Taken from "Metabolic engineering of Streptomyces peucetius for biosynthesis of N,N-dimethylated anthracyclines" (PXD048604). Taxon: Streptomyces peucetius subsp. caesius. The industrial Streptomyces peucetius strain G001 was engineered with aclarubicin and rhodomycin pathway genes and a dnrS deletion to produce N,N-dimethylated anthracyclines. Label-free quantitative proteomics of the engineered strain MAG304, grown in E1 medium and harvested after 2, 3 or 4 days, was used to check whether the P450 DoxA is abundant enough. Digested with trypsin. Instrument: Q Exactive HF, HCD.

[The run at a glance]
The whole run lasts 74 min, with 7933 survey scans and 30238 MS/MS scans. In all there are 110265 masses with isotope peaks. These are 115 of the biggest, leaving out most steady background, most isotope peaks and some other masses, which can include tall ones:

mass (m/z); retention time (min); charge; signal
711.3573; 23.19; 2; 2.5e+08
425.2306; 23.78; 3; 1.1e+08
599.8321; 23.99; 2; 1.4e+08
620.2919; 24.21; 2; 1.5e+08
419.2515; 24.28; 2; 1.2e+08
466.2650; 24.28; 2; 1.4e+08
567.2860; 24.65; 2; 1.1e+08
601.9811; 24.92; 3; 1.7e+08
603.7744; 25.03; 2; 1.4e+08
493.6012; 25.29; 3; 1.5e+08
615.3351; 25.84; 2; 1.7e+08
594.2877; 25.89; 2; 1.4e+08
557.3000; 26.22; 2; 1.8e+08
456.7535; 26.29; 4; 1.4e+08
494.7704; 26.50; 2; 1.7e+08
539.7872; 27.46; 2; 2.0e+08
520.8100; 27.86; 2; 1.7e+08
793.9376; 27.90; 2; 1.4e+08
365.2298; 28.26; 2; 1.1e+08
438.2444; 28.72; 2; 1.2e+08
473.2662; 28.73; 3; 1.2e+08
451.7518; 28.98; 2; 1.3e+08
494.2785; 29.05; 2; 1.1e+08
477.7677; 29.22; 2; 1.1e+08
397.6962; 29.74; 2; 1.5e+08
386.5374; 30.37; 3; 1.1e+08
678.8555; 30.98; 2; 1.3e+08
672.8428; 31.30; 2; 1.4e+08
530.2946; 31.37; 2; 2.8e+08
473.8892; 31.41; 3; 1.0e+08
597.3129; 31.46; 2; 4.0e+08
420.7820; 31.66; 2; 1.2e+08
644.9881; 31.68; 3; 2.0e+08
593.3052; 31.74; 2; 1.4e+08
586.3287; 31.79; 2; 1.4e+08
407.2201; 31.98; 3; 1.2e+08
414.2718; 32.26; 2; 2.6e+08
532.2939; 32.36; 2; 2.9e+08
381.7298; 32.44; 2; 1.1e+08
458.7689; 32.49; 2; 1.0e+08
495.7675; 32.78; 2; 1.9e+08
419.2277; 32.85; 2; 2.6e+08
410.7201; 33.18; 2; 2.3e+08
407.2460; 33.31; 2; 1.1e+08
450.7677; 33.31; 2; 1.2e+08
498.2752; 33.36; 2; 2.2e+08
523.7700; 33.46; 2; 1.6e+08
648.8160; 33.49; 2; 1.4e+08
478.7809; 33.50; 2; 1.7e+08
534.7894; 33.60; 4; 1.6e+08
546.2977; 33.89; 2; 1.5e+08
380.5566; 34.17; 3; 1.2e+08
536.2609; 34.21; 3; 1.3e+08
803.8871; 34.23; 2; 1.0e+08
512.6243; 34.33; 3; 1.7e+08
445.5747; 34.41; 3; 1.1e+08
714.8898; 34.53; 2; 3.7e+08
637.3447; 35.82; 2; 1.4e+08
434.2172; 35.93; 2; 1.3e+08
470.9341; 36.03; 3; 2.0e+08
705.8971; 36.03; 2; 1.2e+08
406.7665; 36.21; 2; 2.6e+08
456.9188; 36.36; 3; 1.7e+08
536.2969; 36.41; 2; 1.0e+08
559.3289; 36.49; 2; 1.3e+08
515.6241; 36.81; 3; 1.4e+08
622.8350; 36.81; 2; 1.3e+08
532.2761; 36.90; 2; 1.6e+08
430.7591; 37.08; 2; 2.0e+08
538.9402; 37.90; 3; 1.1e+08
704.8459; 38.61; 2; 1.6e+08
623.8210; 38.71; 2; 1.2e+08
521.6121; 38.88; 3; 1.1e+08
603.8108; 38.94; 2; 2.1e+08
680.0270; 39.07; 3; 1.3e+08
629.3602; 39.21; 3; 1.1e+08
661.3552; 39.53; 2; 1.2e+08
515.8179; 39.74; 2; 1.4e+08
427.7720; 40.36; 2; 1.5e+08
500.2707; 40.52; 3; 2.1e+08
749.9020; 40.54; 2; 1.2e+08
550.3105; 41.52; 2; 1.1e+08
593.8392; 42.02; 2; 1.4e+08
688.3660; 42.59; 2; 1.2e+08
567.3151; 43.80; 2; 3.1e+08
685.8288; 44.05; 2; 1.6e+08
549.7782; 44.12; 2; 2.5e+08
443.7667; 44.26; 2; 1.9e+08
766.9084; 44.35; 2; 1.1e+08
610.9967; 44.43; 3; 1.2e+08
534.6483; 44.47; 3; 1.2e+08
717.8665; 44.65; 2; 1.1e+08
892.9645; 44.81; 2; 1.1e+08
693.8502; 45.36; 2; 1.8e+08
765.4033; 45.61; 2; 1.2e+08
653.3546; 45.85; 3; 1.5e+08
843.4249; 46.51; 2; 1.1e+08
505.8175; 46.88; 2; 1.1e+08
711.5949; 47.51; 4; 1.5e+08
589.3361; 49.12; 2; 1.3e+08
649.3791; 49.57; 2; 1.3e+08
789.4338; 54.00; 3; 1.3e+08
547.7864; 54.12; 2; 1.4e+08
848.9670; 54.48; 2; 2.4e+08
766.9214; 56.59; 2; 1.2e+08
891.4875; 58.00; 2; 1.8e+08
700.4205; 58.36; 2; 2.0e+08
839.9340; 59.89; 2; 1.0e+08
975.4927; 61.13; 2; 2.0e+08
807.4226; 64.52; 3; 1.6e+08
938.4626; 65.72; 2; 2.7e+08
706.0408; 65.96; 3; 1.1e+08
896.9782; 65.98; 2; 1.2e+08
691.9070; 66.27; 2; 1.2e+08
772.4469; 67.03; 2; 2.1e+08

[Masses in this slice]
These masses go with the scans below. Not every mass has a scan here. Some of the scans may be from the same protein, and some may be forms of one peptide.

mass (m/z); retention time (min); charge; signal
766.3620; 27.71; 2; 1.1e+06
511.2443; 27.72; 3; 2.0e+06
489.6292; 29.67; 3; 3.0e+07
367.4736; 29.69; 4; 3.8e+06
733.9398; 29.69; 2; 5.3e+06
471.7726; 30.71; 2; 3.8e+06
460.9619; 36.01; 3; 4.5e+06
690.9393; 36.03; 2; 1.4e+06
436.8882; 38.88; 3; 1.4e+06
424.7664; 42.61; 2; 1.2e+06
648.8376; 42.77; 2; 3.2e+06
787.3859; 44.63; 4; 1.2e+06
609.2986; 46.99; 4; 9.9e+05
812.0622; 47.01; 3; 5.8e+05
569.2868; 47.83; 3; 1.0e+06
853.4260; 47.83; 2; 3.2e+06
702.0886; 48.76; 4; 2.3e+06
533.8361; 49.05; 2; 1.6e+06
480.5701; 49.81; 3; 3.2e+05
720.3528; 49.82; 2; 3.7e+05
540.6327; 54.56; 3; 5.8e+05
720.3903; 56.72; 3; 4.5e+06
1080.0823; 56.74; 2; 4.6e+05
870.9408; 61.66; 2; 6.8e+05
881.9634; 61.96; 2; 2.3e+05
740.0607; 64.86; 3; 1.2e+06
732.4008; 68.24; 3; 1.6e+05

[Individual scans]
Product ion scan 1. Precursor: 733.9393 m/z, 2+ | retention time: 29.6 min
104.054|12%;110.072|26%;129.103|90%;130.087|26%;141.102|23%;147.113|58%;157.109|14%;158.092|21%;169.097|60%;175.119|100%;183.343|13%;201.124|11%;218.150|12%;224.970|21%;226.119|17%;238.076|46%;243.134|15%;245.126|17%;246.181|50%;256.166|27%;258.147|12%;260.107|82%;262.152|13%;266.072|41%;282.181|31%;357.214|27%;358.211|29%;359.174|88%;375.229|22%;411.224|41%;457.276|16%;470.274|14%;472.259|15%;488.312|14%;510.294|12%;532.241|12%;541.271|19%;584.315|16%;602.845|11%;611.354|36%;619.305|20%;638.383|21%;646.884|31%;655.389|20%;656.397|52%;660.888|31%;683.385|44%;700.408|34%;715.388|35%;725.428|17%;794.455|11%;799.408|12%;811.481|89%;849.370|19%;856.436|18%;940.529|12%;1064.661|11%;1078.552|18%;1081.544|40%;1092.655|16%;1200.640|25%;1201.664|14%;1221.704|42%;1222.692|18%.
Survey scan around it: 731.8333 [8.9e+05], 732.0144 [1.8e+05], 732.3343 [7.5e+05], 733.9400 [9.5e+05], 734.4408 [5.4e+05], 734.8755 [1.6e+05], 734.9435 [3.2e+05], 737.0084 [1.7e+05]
Ion assignments: {"147.11": "y1", "246.18": "y2", "375.23": "y3", "488.31": "y4", "656.40": "y6", "470.27": "b4", "584.32": "b5", "683.39": "b6", "811.48": "b7", "1092.66": "b10", "1221.70": "b11", "611.35": "b11^2", "660.89": "b12^2", "129.10": "y1-18", "130.09": "y1-17", "357.21": "y3-18", "638.38": "y6-18", "1222.69": "y11-17", "646.88": "y12-18^2", "794.46": "b7-17", "602.85": "b11-17^2", "655.39": "a6", "1064.66": "a10", "725.43": "prec-17^2", "282.18": "internal PAL", "411.22": "internal PALE", "510.29": "internal PALEV"}
Sequence: RALENVKPALEVK
Certainty: 0.99

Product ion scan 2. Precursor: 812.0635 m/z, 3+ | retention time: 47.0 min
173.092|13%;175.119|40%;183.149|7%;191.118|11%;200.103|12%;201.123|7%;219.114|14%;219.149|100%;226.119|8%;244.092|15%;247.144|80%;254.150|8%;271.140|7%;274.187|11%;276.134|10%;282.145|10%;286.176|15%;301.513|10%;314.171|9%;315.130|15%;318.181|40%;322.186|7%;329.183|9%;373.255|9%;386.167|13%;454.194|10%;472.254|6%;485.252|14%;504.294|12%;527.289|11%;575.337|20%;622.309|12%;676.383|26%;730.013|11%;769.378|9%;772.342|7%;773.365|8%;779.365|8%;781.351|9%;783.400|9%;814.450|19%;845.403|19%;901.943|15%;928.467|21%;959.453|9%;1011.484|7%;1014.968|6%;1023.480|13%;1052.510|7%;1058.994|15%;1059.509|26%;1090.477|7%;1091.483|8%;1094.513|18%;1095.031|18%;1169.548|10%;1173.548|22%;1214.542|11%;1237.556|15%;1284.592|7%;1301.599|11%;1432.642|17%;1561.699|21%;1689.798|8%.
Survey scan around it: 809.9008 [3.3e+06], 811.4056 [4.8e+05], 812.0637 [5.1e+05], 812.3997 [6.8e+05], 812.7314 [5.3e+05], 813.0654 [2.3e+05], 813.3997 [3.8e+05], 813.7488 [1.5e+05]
Ion assignments: {"175.12": "y1", "274.19": "y2", "373.26": "y3", "504.29": "y4", "575.34": "y5", "676.38": "y6", "928.47": "y8", "1059.51": "y9", "1173.55": "y10", "1301.60": "y11", "1432.64": "y12", "1561.70": "y13", "781.35": "y13^2", "1689.80": "y14", "845.40": "y14^2", "901.94": "y15^2", "959.45": "y16^2", "1023.48": "y18^2", "1058.99": "y19^2", "1094.51": "y20^2", "730.01": "y20^3", "247.14": "b2", "318.18": "b3", "1284.59": "y11-17", "772.34": "y13-18^2", "1014.97": "y18-17^2", "622.31": "b12-18^2", "219.15": "a2", "173.09": "internal TA", "191.12": "internal FA-28", "200.10": "internal AAG", "219.11": "internal FA", "244.09": "internal GAD", "271.14": "internal AAGA", "315.13": "internal AGAD"}
Sequence: VFAAGADIKEMQNMDHTAMVVR
Certainty: 0.99

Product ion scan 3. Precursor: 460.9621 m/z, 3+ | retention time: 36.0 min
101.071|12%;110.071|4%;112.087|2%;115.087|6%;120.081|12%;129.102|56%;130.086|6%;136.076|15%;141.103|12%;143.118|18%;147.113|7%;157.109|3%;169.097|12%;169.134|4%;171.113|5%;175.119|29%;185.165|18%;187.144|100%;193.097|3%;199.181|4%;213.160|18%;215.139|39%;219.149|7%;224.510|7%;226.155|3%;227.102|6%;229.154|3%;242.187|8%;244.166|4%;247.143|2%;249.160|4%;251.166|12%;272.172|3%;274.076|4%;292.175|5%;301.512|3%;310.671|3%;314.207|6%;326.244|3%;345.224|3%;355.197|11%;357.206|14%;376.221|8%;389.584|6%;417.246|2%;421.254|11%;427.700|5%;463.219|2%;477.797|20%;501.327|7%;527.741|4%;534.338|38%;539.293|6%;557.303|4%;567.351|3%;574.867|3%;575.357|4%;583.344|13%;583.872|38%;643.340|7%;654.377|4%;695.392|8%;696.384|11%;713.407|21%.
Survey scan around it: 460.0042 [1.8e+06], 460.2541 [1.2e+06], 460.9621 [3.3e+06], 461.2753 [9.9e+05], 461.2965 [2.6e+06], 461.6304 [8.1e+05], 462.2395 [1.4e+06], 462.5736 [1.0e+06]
Ion assignments: {"175.12": "y1", "501.33": "y4", "251.17": "y4^2", "713.41": "y6", "357.21": "y6^2", "421.25": "y7^2", "477.80": "y8^2", "534.34": "y9^2", "583.87": "y10^2", "389.58": "y10^3", "215.14": "b2", "314.21": "b3", "157.11": "y1-18", "695.39": "y6-18", "696.38": "y6-17", "574.87": "y10-18^2", "575.36": "y10-17^2", "187.14": "a2", "143.12": "internal AV-28", "171.11": "internal AV", "185.17": "internal LV-28", "213.16": "internal LV", "226.16": "internal KP", "242.19": "internal LK", "326.24": "internal LVL", "539.29": "internal PDAVR", "112.09": "imm R-17"}
Sequence: TLVLLKPDAVRR
Certainty: 0.99

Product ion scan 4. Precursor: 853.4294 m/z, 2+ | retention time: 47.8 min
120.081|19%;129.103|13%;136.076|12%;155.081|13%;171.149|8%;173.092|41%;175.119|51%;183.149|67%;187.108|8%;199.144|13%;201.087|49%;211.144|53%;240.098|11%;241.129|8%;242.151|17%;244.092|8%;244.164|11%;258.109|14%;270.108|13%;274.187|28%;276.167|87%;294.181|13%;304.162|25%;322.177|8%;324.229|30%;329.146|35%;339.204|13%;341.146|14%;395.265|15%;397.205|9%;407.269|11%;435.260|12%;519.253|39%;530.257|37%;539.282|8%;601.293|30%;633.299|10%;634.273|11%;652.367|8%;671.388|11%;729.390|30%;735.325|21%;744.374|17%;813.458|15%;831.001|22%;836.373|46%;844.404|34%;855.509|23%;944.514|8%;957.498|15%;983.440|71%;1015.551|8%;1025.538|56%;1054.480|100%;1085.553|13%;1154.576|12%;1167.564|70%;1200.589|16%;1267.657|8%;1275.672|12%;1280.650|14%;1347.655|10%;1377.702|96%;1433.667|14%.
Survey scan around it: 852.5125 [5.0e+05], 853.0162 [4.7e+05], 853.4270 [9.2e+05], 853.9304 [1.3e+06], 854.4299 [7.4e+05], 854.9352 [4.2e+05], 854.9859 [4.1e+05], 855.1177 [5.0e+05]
Ion assignments: {"175.12": "y1", "276.17": "y2", "519.25": "y4", "634.27": "y5", "735.33": "y6", "836.37": "y7", "983.44": "y8", "1054.48": "y9", "1167.56": "y10", "1280.65": "y11", "1377.70": "y12", "201.09": "b2", "329.15": "b3", "539.28": "b5", "652.37": "b6", "744.37": "y13-18^2", "173.09": "a2", "183.15": "internal PI-28", "211.14": "internal PI", "240.10": "internal EQ-18", "244.09": "internal DQ", "258.11": "internal EQ", "324.23": "internal PIL", "339.20": "internal QPI", "395.27": "internal PILA", "120.08": "imm F"}
Sequence: AEQPILAFTTDQDTR
Certainty: 0.99

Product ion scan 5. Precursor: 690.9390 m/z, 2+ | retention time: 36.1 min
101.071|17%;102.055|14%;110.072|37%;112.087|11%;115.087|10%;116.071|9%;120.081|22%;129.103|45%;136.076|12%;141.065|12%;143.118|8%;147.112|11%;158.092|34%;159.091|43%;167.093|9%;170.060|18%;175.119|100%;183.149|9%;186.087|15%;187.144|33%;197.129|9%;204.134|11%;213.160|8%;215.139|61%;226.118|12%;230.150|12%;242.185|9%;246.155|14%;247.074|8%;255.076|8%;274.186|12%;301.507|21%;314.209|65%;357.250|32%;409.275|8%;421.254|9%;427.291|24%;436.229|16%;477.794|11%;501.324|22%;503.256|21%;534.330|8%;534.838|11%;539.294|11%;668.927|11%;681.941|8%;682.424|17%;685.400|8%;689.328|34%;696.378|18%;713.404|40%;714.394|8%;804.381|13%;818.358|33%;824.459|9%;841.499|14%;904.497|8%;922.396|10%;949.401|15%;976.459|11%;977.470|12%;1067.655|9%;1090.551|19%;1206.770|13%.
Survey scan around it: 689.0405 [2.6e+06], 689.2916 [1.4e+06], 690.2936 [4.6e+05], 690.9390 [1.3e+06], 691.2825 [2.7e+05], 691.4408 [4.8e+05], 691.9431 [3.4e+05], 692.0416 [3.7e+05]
Same neutral mass as scan 3, at another charge and at about the same time. The peaks in common include scan 3's b2, b3, y1, y4, y6, y7^2, y8^2 and y9^2.
Ion assignments: {"175.12": "y1", "501.32": "y4", "713.40": "y6", "841.50": "y7", "421.25": "y7^2", "477.79": "y8^2", "1067.66": "y9", "534.33": "y9^2", "215.14": "b2", "314.21": "b3", "427.29": "b4", "1206.77": "b11", "158.09": "y1-17", "696.38": "y6-17", "197.13": "b2-18", "409.28": "b4-18", "187.14": "a2", "681.94": "prec-18^2", "682.42": "prec-17^2", "213.16": "internal LV", "242.19": "internal LK", "539.29": "internal PDAVR", "112.09": "imm R-17"}
Sequence: TLVLLKPDAVRR
Certainty: 0.99

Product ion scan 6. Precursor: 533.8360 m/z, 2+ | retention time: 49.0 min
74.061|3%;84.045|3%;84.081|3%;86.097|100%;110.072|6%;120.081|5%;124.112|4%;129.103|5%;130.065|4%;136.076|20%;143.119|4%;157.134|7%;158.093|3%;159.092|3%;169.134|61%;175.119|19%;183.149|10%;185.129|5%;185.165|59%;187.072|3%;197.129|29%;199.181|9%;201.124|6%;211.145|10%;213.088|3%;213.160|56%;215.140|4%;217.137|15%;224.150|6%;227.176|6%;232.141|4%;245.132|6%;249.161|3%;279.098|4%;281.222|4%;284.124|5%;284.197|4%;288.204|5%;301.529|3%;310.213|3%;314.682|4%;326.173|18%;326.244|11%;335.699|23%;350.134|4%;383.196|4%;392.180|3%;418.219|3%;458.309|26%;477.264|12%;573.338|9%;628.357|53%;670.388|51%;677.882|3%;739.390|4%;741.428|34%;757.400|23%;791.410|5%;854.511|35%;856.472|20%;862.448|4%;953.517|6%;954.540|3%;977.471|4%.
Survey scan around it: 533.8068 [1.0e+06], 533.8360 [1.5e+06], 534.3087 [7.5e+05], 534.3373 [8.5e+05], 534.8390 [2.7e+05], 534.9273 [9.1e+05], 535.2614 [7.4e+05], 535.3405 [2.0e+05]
Ion assignments: {"175.12": "y1", "288.20": "y2", "458.31": "y4", "573.34": "y5", "670.39": "y6", "335.70": "y6^2", "741.43": "y7", "854.51": "y8", "213.16": "b2", "326.24": "b3", "158.09": "y1-17", "185.17": "a2", "157.13": "internal IA-28", "185.13": "internal IA", "187.07": "internal DA", "199.18": "internal LI-28", "213.09": "internal PD", "227.18": "internal LI", "284.12": "internal APD", "284.20": "internal AVL", "383.20": "internal PDAV", "86.10": "imm L/I"}
Sequence: VLIAPDAVLR
Certainty: 0.99
Source protein: Glycosyltransferase (OGH68_13800, A0ABY6I629)
Probably co-isolated: IPVEPLWGR, 2+, precursor 533.81. Ions: b2 211.15, y2 232.14, b3 310.21, y3 418.22, y5 628.36, y6 757.40, y7 856.47, y8 953.52

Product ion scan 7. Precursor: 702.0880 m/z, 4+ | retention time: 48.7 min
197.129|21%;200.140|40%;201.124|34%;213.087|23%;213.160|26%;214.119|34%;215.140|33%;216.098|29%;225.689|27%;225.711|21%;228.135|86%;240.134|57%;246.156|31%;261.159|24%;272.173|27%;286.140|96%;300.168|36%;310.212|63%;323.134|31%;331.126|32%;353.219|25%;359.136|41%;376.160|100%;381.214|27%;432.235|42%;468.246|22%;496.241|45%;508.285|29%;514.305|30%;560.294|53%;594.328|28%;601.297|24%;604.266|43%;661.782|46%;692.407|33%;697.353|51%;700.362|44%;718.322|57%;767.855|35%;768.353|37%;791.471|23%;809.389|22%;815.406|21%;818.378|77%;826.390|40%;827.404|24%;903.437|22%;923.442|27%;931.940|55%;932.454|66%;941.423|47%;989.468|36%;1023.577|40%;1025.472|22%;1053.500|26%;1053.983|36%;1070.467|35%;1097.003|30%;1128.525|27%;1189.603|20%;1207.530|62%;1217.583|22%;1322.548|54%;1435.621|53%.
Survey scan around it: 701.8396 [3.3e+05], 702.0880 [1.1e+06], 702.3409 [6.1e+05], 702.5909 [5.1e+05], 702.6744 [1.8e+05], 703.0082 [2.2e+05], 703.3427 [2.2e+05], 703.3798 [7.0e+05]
Ion assignments: {"246.16": "y2", "432.24": "y3", "560.29": "y4", "697.35": "y5", "826.39": "y6", "941.42": "y7", "1070.47": "y8", "1207.53": "y9", "604.27": "y9^2", "1322.55": "y10", "661.78": "y10^2", "1435.62": "y11", "718.32": "y11^2", "767.86": "y12^2", "818.38": "y13^2", "903.44": "y15^2", "931.94": "y16^2", "989.47": "y17^2", "1053.50": "y19^2", "1097.00": "y20^2", "286.14": "b3", "932.45": "b19^2", "381.21": "b4-18", "496.24": "b5-17", "594.33": "b6-18", "923.44": "b19-18^2", "197.13": "internal LT-18", "200.14": "internal LN-28", "201.12": "internal TV", "213.16": "internal VL", "214.12": "internal NV", "215.14": "internal LT", "216.10": "internal SGA", "228.14": "internal LN", "331.13": "internal SGAD", "768.35": "y12^2 iso1"}
Sequence: EGVLNVSGADGGLTVIDHEDEHQWAR with an M+1 precursor
Certainty: 0.98

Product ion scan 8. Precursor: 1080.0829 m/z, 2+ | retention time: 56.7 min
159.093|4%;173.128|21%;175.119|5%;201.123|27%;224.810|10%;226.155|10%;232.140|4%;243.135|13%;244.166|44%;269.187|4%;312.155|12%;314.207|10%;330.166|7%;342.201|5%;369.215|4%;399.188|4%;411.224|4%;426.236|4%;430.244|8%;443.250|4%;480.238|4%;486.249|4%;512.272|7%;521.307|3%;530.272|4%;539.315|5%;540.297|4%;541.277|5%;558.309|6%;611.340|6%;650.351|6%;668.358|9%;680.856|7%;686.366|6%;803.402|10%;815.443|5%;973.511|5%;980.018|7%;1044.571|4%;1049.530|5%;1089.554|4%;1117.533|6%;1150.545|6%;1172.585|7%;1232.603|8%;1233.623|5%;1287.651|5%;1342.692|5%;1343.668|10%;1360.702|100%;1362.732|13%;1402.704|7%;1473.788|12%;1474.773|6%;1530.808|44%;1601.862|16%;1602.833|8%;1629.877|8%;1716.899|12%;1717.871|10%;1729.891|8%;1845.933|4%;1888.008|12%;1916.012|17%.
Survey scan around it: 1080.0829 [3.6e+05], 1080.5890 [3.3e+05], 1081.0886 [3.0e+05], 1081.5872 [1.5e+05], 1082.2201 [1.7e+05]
Ion assignments: {"244.17": "y2", "430.24": "y3", "558.31": "y4", "1049.53": "y8", "1150.55": "y9", "1360.70": "y11", "680.86": "y11^2", "1473.79": "y12", "1530.81": "y13", "1629.88": "y14", "815.44": "y14^2", "1716.90": "y15", "1845.93": "y16", "980.02": "y17^2", "201.12": "b2", "314.21": "b3", "443.25": "b4", "530.27": "b5", "686.37": "b7", "1601.86": "b15", "1729.89": "b16", "1916.01": "b17", "226.16": "y2-18", "540.30": "y4-18", "541.28": "y4-17", "1342.69": "y11-18", "1343.67": "y11-17", "512.27": "b5-18", "611.34": "b6-18", "668.36": "b7-18", "173.13": "a2", "1888.01": "a17", "243.14": "internal LE", "312.16": "internal LES-18", "330.17": "internal LES", "342.20": "internal VLE", "159.09": "imm W"}
Sequence: TVLESVGLPLTYRGDQWPK
Certainty: 0.99

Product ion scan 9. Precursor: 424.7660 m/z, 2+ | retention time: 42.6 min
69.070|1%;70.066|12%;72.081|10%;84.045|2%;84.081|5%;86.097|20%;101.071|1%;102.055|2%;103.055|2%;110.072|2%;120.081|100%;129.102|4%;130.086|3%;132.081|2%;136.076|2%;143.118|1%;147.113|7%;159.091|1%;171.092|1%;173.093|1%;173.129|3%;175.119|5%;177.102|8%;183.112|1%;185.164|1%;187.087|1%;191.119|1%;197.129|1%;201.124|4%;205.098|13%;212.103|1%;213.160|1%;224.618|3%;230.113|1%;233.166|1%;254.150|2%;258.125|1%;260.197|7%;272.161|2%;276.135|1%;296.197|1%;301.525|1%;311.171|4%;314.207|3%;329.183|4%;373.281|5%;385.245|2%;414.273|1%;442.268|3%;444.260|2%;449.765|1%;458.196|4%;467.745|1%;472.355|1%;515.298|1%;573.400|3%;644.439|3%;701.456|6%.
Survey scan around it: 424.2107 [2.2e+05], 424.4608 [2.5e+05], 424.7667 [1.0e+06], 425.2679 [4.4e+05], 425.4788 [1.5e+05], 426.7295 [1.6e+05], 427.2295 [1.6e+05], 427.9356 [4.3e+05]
Ion assignments: {"147.11": "y1", "260.20": "y2", "373.28": "y3", "472.36": "y4", "573.40": "y5", "644.44": "y6", "701.46": "y7", "205.10": "b2", "276.14": "b3", "129.10": "y1-18", "130.09": "y1-17", "314.21": "y6-17^2", "187.09": "b2-18", "258.13": "b3-18", "177.10": "a2", "173.09": "internal AT", "173.13": "internal TV-28", "183.11": "internal TV-18", "185.16": "internal VL-28", "201.12": "internal TV", "212.10": "internal GAT-18", "213.16": "internal VL", "230.11": "internal GAT", "254.15": "internal ATV-18", "272.16": "internal ATV", "329.18": "internal GATV", "385.25": "internal ATVL", "72.08": "imm V", "84.08": "imm K-17", "86.10": "imm L/I", "120.08": "imm F"}
Sequence: FGATVLLK
Certainty: 0.99
Source protein: Bifunctional NAD(P)H-hydrate repair enzyme (nnrD, A0ABY6ICC4)

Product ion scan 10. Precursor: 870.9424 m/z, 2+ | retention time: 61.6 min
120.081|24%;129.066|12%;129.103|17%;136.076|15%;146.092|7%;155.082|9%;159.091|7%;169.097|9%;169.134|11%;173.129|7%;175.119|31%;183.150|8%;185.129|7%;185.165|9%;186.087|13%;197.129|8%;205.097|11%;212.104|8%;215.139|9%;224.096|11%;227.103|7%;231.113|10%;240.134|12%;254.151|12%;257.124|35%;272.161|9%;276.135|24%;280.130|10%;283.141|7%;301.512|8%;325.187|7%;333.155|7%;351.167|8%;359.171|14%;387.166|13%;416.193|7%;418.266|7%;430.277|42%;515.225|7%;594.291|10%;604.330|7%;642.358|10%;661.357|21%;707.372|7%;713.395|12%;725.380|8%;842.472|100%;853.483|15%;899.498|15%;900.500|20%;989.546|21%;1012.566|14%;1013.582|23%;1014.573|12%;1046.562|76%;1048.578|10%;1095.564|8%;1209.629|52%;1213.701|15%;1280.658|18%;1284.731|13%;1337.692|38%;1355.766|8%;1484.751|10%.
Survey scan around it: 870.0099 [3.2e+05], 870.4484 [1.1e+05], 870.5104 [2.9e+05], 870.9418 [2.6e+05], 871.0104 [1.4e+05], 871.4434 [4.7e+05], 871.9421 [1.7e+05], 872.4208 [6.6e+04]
Ion assignments: {"175.12": "y1", "430.28": "y4", "842.47": "y8", "989.55": "y9", "1046.56": "y10", "1209.63": "y11", "1280.66": "y12", "1337.69": "y13", "1484.75": "y14", "129.07": "b2", "257.12": "b3", "387.17": "b4-17", "515.23": "b6-17", "185.13": "internal AL", "186.09": "internal GQ", "205.10": "internal FG", "276.14": "internal QF", "333.16": "internal GQF", "120.08": "imm F", "136.08": "imm Y"}
Sequence: AGQFGAYGFPSLDAALR
Certainty: 0.99
Source protein: Tetratricopeptide repeat protein (OGH68_23265, A0ABY6IE13)

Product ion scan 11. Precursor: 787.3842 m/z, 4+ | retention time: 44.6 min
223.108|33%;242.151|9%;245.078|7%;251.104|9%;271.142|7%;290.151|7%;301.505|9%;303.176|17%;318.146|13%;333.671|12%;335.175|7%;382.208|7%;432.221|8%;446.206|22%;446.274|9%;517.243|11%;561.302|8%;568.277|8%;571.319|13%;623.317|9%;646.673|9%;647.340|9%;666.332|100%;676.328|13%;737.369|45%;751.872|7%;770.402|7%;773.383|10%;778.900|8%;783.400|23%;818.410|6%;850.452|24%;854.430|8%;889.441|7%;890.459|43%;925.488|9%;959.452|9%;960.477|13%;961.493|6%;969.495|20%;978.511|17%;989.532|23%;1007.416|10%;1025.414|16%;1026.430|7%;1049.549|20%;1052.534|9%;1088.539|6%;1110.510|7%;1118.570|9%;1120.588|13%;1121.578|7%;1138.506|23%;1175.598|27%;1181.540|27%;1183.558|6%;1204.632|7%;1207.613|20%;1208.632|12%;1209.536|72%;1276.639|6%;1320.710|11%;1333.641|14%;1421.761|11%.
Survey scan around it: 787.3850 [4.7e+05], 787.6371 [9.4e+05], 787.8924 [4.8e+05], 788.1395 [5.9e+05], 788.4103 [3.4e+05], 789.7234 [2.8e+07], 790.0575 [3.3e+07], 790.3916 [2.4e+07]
Ion assignments: {"303.18": "y2", "432.22": "y3", "666.33": "y5", "333.67": "y5^2", "737.37": "y6", "850.45": "y7", "978.51": "y8", "1049.55": "y9", "1120.59": "y10", "1207.61": "y11", "1320.71": "y12", "1421.76": "y13", "969.50": "y18^2", "646.67": "y18^3", "251.10": "b2", "1025.41": "b9", "1138.51": "b10", "1209.54": "b11", "961.49": "y8-17", "960.48": "y18-18^2", "1052.53": "y20-18^2", "1007.42": "b9-18", "223.11": "a2", "1110.51": "a10", "1181.54": "a11", "242.15": "internal QL", "245.08": "internal DE", "271.14": "internal AAQ", "318.15": "internal PGY", "446.21": "internal PGYQ", "517.24": "internal PGYQA"}
Sequence: SYADERDTSLAPGYQATLSAAQLAPHEQR
Certainty: 0.99

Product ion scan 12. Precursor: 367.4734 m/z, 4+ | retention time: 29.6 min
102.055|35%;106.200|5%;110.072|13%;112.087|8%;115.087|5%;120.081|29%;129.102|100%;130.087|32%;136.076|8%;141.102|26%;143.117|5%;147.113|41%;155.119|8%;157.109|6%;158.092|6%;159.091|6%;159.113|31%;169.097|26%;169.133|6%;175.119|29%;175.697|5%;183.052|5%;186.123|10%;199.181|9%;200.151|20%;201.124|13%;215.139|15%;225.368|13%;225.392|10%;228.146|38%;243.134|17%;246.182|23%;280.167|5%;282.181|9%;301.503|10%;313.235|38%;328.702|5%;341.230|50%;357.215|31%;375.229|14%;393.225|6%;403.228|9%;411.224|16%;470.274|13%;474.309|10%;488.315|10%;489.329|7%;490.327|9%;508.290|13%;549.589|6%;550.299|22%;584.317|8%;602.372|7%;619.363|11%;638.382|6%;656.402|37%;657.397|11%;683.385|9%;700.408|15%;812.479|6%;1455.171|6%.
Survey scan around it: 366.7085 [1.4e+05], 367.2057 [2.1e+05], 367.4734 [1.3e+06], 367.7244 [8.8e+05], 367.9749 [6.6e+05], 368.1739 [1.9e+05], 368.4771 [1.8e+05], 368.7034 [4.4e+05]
Same neutral mass as scan 1, in a different charge state and at about the same time. Shared peaks include scan 1's b4, b5, b6, y1, y2, y3, y4 and y6.
Ion assignments: {"147.11": "y1", "246.18": "y2", "375.23": "y3", "488.32": "y4", "656.40": "y6", "328.70": "y6^2", "228.15": "b2", "341.23": "b3", "470.27": "b4", "584.32": "b5", "683.39": "b6", "129.10": "y1-18", "130.09": "y1-17", "357.22": "y3-18", "638.38": "y6-18", "200.15": "a2", "313.24": "a3", "282.18": "internal PAL", "411.22": "internal PALE", "102.06": "imm E", "112.09": "imm R-17"}
Sequence: RALENVKPALEVK
Certainty: 0.99

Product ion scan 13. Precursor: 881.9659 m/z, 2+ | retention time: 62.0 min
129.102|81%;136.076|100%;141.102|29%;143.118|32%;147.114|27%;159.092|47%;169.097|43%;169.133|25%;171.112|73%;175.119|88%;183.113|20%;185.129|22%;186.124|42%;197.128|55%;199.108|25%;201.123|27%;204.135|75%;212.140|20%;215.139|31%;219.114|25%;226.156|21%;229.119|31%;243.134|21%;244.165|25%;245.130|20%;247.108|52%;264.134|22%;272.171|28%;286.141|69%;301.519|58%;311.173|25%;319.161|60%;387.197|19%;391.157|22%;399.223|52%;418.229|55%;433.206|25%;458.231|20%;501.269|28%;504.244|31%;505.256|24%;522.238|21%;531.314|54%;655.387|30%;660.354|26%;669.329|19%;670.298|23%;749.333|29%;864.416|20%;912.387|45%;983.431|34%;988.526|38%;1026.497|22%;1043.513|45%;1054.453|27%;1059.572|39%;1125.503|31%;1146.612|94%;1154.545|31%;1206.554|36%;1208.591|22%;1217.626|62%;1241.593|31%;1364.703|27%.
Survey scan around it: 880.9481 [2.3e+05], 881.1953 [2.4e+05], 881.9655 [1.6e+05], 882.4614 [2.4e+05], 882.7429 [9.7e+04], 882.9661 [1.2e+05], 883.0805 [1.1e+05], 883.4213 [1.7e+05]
Ion assignments: {"147.11": "y1", "204.14": "y2", "319.16": "y3", "418.23": "y4", "531.31": "y5", "660.35": "y6", "988.53": "y9", "1059.57": "y10", "1146.61": "y11", "1217.63": "y12", "1364.70": "y13", "171.11": "b2", "399.22": "b4", "129.10": "y1-18", "186.12": "y2-18", "143.12": "a2", "286.14": "internal GLD", "433.21": "internal GLDF"}
Sequence: LGLDFASANTLEIVDGK
Certainty: 0.99

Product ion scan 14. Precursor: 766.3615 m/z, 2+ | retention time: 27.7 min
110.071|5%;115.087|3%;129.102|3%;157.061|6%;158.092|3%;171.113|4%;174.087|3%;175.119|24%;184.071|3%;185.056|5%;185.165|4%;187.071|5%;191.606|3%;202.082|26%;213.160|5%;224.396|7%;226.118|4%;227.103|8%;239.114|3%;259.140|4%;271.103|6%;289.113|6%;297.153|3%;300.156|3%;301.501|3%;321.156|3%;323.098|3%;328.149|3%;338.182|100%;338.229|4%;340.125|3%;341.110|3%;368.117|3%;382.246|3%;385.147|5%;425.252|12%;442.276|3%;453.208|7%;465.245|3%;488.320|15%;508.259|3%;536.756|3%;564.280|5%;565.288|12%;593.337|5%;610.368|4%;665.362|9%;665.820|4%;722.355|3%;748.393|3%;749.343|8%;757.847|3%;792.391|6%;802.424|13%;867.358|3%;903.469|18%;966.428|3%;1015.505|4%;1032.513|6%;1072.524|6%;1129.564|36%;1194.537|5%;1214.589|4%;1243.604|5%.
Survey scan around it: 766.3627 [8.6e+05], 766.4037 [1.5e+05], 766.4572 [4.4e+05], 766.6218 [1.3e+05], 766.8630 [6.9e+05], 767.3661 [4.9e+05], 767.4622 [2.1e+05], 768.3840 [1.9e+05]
Ion assignments: {"175.12": "y1", "338.18": "y2", "453.21": "y3", "665.36": "y5", "802.42": "y6", "903.47": "y7", "1032.51": "y8", "1129.56": "y9", "565.29": "y9^2", "1243.60": "y10", "665.82": "y11^2", "202.08": "b2", "289.11": "b3", "867.36": "b8", "966.43": "b9", "1194.54": "b11", "158.09": "y1-17", "321.16": "y2-17", "184.07": "b2-18", "185.06": "b2-17", "271.10": "b3-18", "385.15": "b4-18", "174.09": "a2", "757.85": "prec-17^2", "185.17": "internal VI-28", "213.16": "internal VI", "227.10": "internal PE", "239.11": "internal TH", "328.15": "internal PET", "465.25": "internal HVID", "564.28": "internal PETHV", "110.07": "imm H"}
Sequence: SNSNPETHVIDYR
Certainty: 0.99
Source protein: Tetratricopeptide repeat protein (OGH68_08590, A0ABY6I3H5)

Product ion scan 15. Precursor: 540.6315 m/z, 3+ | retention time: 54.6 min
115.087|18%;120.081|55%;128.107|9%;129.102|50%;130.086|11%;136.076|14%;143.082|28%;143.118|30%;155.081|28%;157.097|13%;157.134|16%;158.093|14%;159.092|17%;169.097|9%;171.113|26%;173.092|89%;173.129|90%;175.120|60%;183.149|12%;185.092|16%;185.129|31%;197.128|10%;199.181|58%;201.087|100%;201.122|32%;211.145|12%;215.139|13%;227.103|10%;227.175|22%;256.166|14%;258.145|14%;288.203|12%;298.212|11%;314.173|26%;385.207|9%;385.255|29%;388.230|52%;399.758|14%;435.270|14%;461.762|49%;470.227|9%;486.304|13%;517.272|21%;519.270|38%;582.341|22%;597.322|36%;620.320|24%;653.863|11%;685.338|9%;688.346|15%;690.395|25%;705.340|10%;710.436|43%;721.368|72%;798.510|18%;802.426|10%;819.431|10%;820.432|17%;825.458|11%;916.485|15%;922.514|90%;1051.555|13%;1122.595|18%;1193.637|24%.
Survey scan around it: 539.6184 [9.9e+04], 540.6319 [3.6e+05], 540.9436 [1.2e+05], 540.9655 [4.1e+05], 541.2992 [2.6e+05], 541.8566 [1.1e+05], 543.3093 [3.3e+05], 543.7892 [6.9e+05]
Ion assignments: {"175.12": "y1", "288.20": "y2", "435.27": "y3", "582.34": "y4", "710.44": "y5", "825.46": "y6", "922.51": "y7", "461.76": "y7^2", "1051.56": "y8", "1122.60": "y9", "1193.64": "y10", "597.32": "y10^2", "653.86": "y11^2", "201.09": "b2", "314.17": "b3", "158.09": "y1-17", "517.27": "y8-18^2", "173.09": "a2", "115.09": "internal AA-28", "143.08": "internal AA", "157.13": "internal IA-28", "185.13": "internal IA", "199.18": "internal LI-28", "227.10": "internal EP", "227.18": "internal LI", "256.17": "internal IAA", "298.21": "internal LIA", "385.21": "internal IAAE", "470.23": "internal EPDK", "120.08": "imm F"}
Sequence: AELIAAEPDKFFLR
Certainty: 0.99

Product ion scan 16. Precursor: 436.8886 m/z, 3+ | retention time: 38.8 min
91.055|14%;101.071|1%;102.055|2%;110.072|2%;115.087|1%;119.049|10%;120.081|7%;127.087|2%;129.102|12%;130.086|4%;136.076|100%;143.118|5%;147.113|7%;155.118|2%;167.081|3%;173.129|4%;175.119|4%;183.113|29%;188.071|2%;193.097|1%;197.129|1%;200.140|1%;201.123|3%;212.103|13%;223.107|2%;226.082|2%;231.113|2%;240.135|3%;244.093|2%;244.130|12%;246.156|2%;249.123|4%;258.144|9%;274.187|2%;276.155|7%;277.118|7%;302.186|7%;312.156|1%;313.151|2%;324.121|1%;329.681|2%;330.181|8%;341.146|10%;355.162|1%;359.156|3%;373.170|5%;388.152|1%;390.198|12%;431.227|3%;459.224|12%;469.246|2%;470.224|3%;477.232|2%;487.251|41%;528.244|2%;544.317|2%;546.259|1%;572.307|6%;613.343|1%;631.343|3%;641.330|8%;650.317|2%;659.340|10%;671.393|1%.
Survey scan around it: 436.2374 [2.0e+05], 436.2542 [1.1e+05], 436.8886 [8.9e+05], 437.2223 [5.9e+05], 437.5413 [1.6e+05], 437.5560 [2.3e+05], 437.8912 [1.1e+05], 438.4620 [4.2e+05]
Ion assignments: {"147.11": "y1", "276.16": "y2", "390.20": "y3", "487.25": "y4", "244.13": "y4^2", "650.32": "y5", "231.11": "b2", "330.18": "b3", "459.22": "b4", "572.31": "b5", "659.34": "b6", "129.10": "y1-18", "130.09": "y1-17", "258.14": "y2-18", "373.17": "y3-17", "469.25": "y4-18", "470.22": "y4-17", "641.33": "b6-18", "302.19": "a3", "544.32": "a5", "173.13": "internal LS-28", "183.11": "internal LS-18", "201.12": "internal LS", "212.10": "internal PN", "226.08": "internal NE-18", "244.09": "internal NE", "341.15": "internal PNE", "102.06": "imm E", "136.08": "imm Y"}
Sequence: VMVELSYPNEK
Certainty: 0.75

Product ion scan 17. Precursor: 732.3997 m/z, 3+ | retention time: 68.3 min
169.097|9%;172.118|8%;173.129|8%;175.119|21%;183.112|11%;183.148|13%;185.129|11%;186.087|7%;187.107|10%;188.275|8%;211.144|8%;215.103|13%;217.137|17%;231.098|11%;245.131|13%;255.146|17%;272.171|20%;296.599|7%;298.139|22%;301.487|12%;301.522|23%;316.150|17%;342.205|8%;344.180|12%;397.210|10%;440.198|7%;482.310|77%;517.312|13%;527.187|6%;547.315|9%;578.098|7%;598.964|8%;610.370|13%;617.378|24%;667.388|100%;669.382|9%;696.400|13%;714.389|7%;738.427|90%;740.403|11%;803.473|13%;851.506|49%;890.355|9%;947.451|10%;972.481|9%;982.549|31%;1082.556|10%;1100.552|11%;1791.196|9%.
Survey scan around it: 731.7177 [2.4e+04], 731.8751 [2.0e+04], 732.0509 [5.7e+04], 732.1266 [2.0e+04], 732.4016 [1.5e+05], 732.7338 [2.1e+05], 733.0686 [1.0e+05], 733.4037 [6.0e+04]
Ion assignments: {"175.12": "y1", "272.17": "y2", "482.31": "y4", "610.37": "y5", "667.39": "y6", "738.43": "y7", "851.51": "y8", "982.55": "y9", "215.10": "b2", "316.15": "b3", "972.48": "b9", "1100.55": "b11", "255.15": "y2-17", "298.14": "b3-18", "397.21": "b4-18", "187.11": "a2", "183.15": "internal PL-28", "185.13": "internal LA", "186.09": "internal GQ", "211.14": "internal PL", "217.14": "internal LM-28", "231.10": "internal TE", "245.13": "internal LM", "342.21": "internal ELV", "344.18": "internal TEL"}
Sequence: VDTVTELVDAGLMLAGQPLPR
Certainty: 0.99

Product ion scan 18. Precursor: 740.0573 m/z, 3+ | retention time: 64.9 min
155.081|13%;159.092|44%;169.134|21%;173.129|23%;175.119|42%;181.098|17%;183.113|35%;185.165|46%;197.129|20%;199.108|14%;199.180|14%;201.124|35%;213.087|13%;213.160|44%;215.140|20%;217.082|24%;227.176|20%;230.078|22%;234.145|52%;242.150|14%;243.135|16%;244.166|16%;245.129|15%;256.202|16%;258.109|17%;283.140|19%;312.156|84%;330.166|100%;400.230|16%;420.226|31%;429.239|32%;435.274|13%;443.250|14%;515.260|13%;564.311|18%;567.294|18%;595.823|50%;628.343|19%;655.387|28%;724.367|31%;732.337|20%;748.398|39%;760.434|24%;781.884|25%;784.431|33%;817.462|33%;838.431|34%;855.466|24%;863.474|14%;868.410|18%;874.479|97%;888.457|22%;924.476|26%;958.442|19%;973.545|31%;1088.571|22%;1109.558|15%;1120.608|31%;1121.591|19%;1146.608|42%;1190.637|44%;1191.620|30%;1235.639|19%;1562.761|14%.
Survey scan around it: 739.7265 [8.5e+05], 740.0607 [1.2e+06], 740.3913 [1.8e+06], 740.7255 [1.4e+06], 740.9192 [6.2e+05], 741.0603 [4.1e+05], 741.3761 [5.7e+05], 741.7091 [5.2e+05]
Ion assignments: {"234.15": "y2", "420.23": "y3", "567.29": "y4", "1190.64": "y10", "595.82": "y10^2", "724.37": "y13^2", "1562.76": "y14", "781.88": "y14^2", "838.43": "y15^2", "201.12": "b2", "330.17": "b3", "443.25": "b4", "183.11": "b2-18", "312.16": "b3-18", "173.13": "a2", "258.11": "internal DAA", "159.09": "imm W"}
Sequence: ISELVIDAADPDRLAAFWSK with an M+1 precursor
Certainty: 0.99

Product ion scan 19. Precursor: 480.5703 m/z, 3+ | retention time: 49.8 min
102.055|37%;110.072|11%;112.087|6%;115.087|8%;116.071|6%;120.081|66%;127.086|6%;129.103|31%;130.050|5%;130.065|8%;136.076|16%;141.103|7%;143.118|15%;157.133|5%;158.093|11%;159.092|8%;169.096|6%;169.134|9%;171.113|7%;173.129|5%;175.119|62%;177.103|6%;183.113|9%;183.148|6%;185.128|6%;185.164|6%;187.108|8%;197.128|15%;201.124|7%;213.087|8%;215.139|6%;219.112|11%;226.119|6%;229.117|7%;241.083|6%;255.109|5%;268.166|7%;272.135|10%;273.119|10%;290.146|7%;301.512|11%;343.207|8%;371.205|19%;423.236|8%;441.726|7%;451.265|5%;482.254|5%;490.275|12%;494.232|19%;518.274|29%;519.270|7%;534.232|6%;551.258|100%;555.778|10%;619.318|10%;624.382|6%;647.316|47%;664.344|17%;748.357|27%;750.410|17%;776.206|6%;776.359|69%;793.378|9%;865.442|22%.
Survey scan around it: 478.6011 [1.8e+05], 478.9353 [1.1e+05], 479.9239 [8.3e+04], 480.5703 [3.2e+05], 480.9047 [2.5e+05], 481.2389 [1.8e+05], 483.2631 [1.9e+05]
Ion assignments: {"175.12": "y1", "290.15": "y2", "219.11": "y3^2", "494.23": "y4", "551.26": "y5", "664.34": "y6", "793.38": "y7", "272.14": "b2", "371.21": "b3", "518.27": "b4", "647.32": "b5", "776.36": "b6", "158.09": "y1-17", "273.12": "y2-17", "534.23": "y5-17", "255.11": "b2-17", "177.10": "b3-18^2", "343.21": "a3", "490.28": "a4", "619.32": "a5", "143.12": "internal LG-28", "171.11": "internal LG", "102.06": "imm E", "112.09": "imm R-17", "120.08": "imm F"}
Sequence: RDVFEELGGFDR
Certainty: 0.99
Source protein: Glycosyltransferase (OGH68_13800, A0ABY6I629)

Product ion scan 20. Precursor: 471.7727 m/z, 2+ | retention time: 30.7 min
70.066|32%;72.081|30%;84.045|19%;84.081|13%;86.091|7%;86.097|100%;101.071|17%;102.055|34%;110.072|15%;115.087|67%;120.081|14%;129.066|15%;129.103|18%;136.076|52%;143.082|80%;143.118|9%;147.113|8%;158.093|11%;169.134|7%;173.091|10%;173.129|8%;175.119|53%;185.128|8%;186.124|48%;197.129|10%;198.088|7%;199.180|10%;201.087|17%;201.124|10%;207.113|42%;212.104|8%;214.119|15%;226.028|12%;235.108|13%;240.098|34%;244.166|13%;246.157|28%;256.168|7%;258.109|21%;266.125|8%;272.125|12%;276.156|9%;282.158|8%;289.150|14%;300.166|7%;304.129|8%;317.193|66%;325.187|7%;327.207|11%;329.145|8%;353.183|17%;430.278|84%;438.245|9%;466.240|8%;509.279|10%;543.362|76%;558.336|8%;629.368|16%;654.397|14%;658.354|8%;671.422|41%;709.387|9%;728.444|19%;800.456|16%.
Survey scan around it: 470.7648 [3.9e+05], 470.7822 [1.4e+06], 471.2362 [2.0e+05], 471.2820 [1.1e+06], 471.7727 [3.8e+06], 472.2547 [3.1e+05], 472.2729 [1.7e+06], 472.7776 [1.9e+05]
Ion assignments: {"175.12": "y1", "246.16": "y2", "317.19": "y3", "430.28": "y4", "543.36": "y5", "671.42": "y6", "800.46": "y7", "143.08": "b2", "272.13": "b3", "158.09": "y1-17", "300.17": "y3-17", "654.40": "y6-17", "115.09": "a2", "173.09": "internal AE-28", "185.13": "internal LA", "201.09": "internal AE", "240.10": "internal EQ-18", "256.17": "internal LAA", "258.11": "internal EQ", "329.15": "internal AEQ", "84.05": "imm E-18", "86.10": "imm L/I", "101.07": "imm Q", "102.06": "imm E"}
Sequence: AAEQLLAAR
Certainty: 0.99
Source protein: Tetratricopeptide repeat protein (OGH68_08590, A0ABY6I3H5)

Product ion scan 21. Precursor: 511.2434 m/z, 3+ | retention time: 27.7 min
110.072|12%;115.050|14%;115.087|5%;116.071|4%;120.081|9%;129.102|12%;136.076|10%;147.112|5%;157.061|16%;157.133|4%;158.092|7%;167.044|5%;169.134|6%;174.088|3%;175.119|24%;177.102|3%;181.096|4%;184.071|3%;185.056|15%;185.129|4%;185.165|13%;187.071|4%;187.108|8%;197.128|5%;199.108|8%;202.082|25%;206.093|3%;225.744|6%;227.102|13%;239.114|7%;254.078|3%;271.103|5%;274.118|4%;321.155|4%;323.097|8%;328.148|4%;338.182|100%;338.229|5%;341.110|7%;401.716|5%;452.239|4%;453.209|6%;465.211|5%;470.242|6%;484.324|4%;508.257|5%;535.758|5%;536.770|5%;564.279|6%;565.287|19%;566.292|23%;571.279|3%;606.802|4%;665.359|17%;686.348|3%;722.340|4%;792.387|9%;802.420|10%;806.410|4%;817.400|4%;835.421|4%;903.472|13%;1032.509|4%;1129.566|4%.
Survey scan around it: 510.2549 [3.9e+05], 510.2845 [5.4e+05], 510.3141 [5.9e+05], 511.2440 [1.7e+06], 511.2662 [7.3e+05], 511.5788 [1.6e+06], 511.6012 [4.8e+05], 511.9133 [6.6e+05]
Same neutral mass as scan 14, in a different charge state and at about the same time. The peaks in common include scan 14's y2, y3, y5, y6, y7, y8, y9 and y9^2.
Ion assignments: {"175.12": "y1", "338.18": "y2", "453.21": "y3", "566.29": "y4", "665.36": "y5", "802.42": "y6", "401.72": "y6^2", "903.47": "y7", "452.24": "y7^2", "1032.51": "y8", "1129.57": "y9", "565.29": "y9^2", "202.08": "b2", "158.09": "y1-17", "321.16": "y2-17", "184.07": "b2-18", "185.06": "b2-17", "271.10": "b3-18", "174.09": "a2", "199.11": "internal PE-28", "227.10": "internal PE", "239.11": "internal TH", "328.15": "internal PET", "465.21": "internal PETH", "564.28": "internal PETHV", "110.07": "imm H", "136.08": "imm Y"}
Sequence: SNSNPETHVIDYR
Certainty: 0.99
Source protein: Tetratricopeptide repeat protein (OGH68_08590, A0ABY6I3H5)

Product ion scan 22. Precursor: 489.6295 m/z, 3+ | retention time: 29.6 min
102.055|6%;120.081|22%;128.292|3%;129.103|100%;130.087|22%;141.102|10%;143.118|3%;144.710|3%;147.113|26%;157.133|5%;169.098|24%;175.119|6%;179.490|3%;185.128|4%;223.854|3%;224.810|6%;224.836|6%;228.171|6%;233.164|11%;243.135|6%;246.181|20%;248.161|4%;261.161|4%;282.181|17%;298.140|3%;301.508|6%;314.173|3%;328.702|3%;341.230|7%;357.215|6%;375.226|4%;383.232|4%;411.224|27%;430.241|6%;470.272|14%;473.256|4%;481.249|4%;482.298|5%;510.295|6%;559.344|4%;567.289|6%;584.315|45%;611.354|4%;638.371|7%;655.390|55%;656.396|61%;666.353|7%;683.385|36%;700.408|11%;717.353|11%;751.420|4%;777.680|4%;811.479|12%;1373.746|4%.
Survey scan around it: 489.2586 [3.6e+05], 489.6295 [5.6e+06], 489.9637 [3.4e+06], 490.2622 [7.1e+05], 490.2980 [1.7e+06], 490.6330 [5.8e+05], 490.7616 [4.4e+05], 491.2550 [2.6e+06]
Same neutral mass as scan 12, in a different charge state and at about the same time. Recurring here: scan 12's b4, b5, b6, y1, y2, y3, y6 and y6^2.
Ion assignments: {"147.11": "y1", "246.18": "y2", "375.23": "y3", "559.34": "y5", "656.40": "y6", "328.70": "y6^2", "341.23": "b3", "470.27": "b4", "584.32": "b5", "683.39": "b6", "811.48": "b7", "611.35": "b11^2", "129.10": "y1-18", "130.09": "y1-17", "228.17": "y2-18", "357.22": "y3-18", "567.29": "b5-17", "666.35": "b6-17", "655.39": "a6", "141.10": "internal PA-28", "157.13": "internal AL-28", "169.10": "internal PA", "185.13": "internal AL", "243.14": "internal LE", "282.18": "internal PAL", "314.17": "internal ALE", "411.22": "internal PALE", "510.30": "internal PALEV", "102.06": "imm E"}
Sequence: RALENVKPALEVK
Certainty: 0.99

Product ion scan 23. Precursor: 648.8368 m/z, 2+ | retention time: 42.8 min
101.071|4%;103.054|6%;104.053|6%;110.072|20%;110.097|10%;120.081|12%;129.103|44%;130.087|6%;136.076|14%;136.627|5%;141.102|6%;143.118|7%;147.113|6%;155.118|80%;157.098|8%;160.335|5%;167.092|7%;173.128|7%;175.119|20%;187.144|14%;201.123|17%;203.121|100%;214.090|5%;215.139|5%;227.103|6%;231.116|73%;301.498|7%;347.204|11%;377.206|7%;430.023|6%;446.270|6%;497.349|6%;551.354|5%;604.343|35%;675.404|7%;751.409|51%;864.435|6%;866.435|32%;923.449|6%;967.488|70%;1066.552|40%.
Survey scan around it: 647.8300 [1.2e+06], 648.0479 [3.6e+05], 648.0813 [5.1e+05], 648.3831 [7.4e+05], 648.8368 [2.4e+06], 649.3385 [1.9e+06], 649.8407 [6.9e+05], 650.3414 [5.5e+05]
Ion assignments: {"175.12": "y1", "347.20": "y3", "446.27": "y4", "604.34": "y6", "751.41": "y7", "866.44": "y8", "967.49": "y9", "1066.55": "y10", "231.12": "b2", "203.12": "a2", "173.13": "internal VT-28", "201.12": "internal VT", "104.05": "imm M", "120.08": "imm F"}
Sequence: VMVTDFGTVTAR
Certainty: 0.99

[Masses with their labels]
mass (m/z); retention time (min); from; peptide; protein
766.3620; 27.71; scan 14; SNSNPETHVIDYR; Tetratricopeptide repeat protein (A0ABY6I3H5)
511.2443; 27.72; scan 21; SNSNPETHVIDYR; Tetratricopeptide repeat protein (A0ABY6I3H5)
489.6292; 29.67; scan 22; RALENVKPALEVK; -
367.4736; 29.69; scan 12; RALENVKPALEVK; -
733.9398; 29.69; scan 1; RALENVKPALEVK; -
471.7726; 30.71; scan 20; AAEQLLAAR; Tetratricopeptide repeat protein (A0ABY6I3H5)
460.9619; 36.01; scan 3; TLVLLKPDAVRR; -
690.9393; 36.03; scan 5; TLVLLKPDAVRR; -
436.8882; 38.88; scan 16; VMVELSYPNEK (uncertain); -
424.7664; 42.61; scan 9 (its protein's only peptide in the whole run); FGATVLLK; nnrD (rests on one peptide)
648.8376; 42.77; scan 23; VMVTDFGTVTAR; -
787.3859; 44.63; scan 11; SYADERDTSLAPGYQATLSAAQLAPHEQR; -
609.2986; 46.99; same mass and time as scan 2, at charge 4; VFAAGADIKEMQNMDHTAMVVR; -
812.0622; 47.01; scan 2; VFAAGADIKEMQNMDHTAMVVR; -
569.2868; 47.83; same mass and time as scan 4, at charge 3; AEQPILAFTTDQDTR; -
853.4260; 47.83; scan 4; AEQPILAFTTDQDTR; -
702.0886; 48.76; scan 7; EGVLNVSGADGGLTVIDHEDEHQWAR with an M+1 precursor; -
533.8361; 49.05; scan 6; VLIAPDAVLR; Glycosyltransferase (A0ABY6I629)
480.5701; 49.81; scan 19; RDVFEELGGFDR; Glycosyltransferase (A0ABY6I629)
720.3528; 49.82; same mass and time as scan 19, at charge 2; RDVFEELGGFDR; Glycosyltransferase (A0ABY6I629)
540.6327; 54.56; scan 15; AELIAAEPDKFFLR; -
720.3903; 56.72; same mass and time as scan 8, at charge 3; TVLESVGLPLTYRGDQWPK; -
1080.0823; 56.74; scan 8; TVLESVGLPLTYRGDQWPK; -
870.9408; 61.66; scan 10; AGQFGAYGFPSLDAALR; Tetratricopeptide repeat protein (A0ABY6IE13)
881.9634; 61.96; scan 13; LGLDFASANTLEIVDGK; -
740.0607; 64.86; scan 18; ISELVIDAADPDRLAAFWSK with an M+1 precursor; -
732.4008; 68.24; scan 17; VDTVTELVDAGLMLAGQPLPR; -

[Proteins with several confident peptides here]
- Scans 6 and 19: 2 peptides of Glycosyltransferase (OGH68_13800, A0ABY6I629). These scans cover residues 226-237 and 259-268 of its 1236 residues.
- Scans 14, 20 and 21: 2 peptides of Tetratricopeptide repeat protein (OGH68_08590, A0ABY6I3H5). These scans cover residues 2-23 of its 121 residues.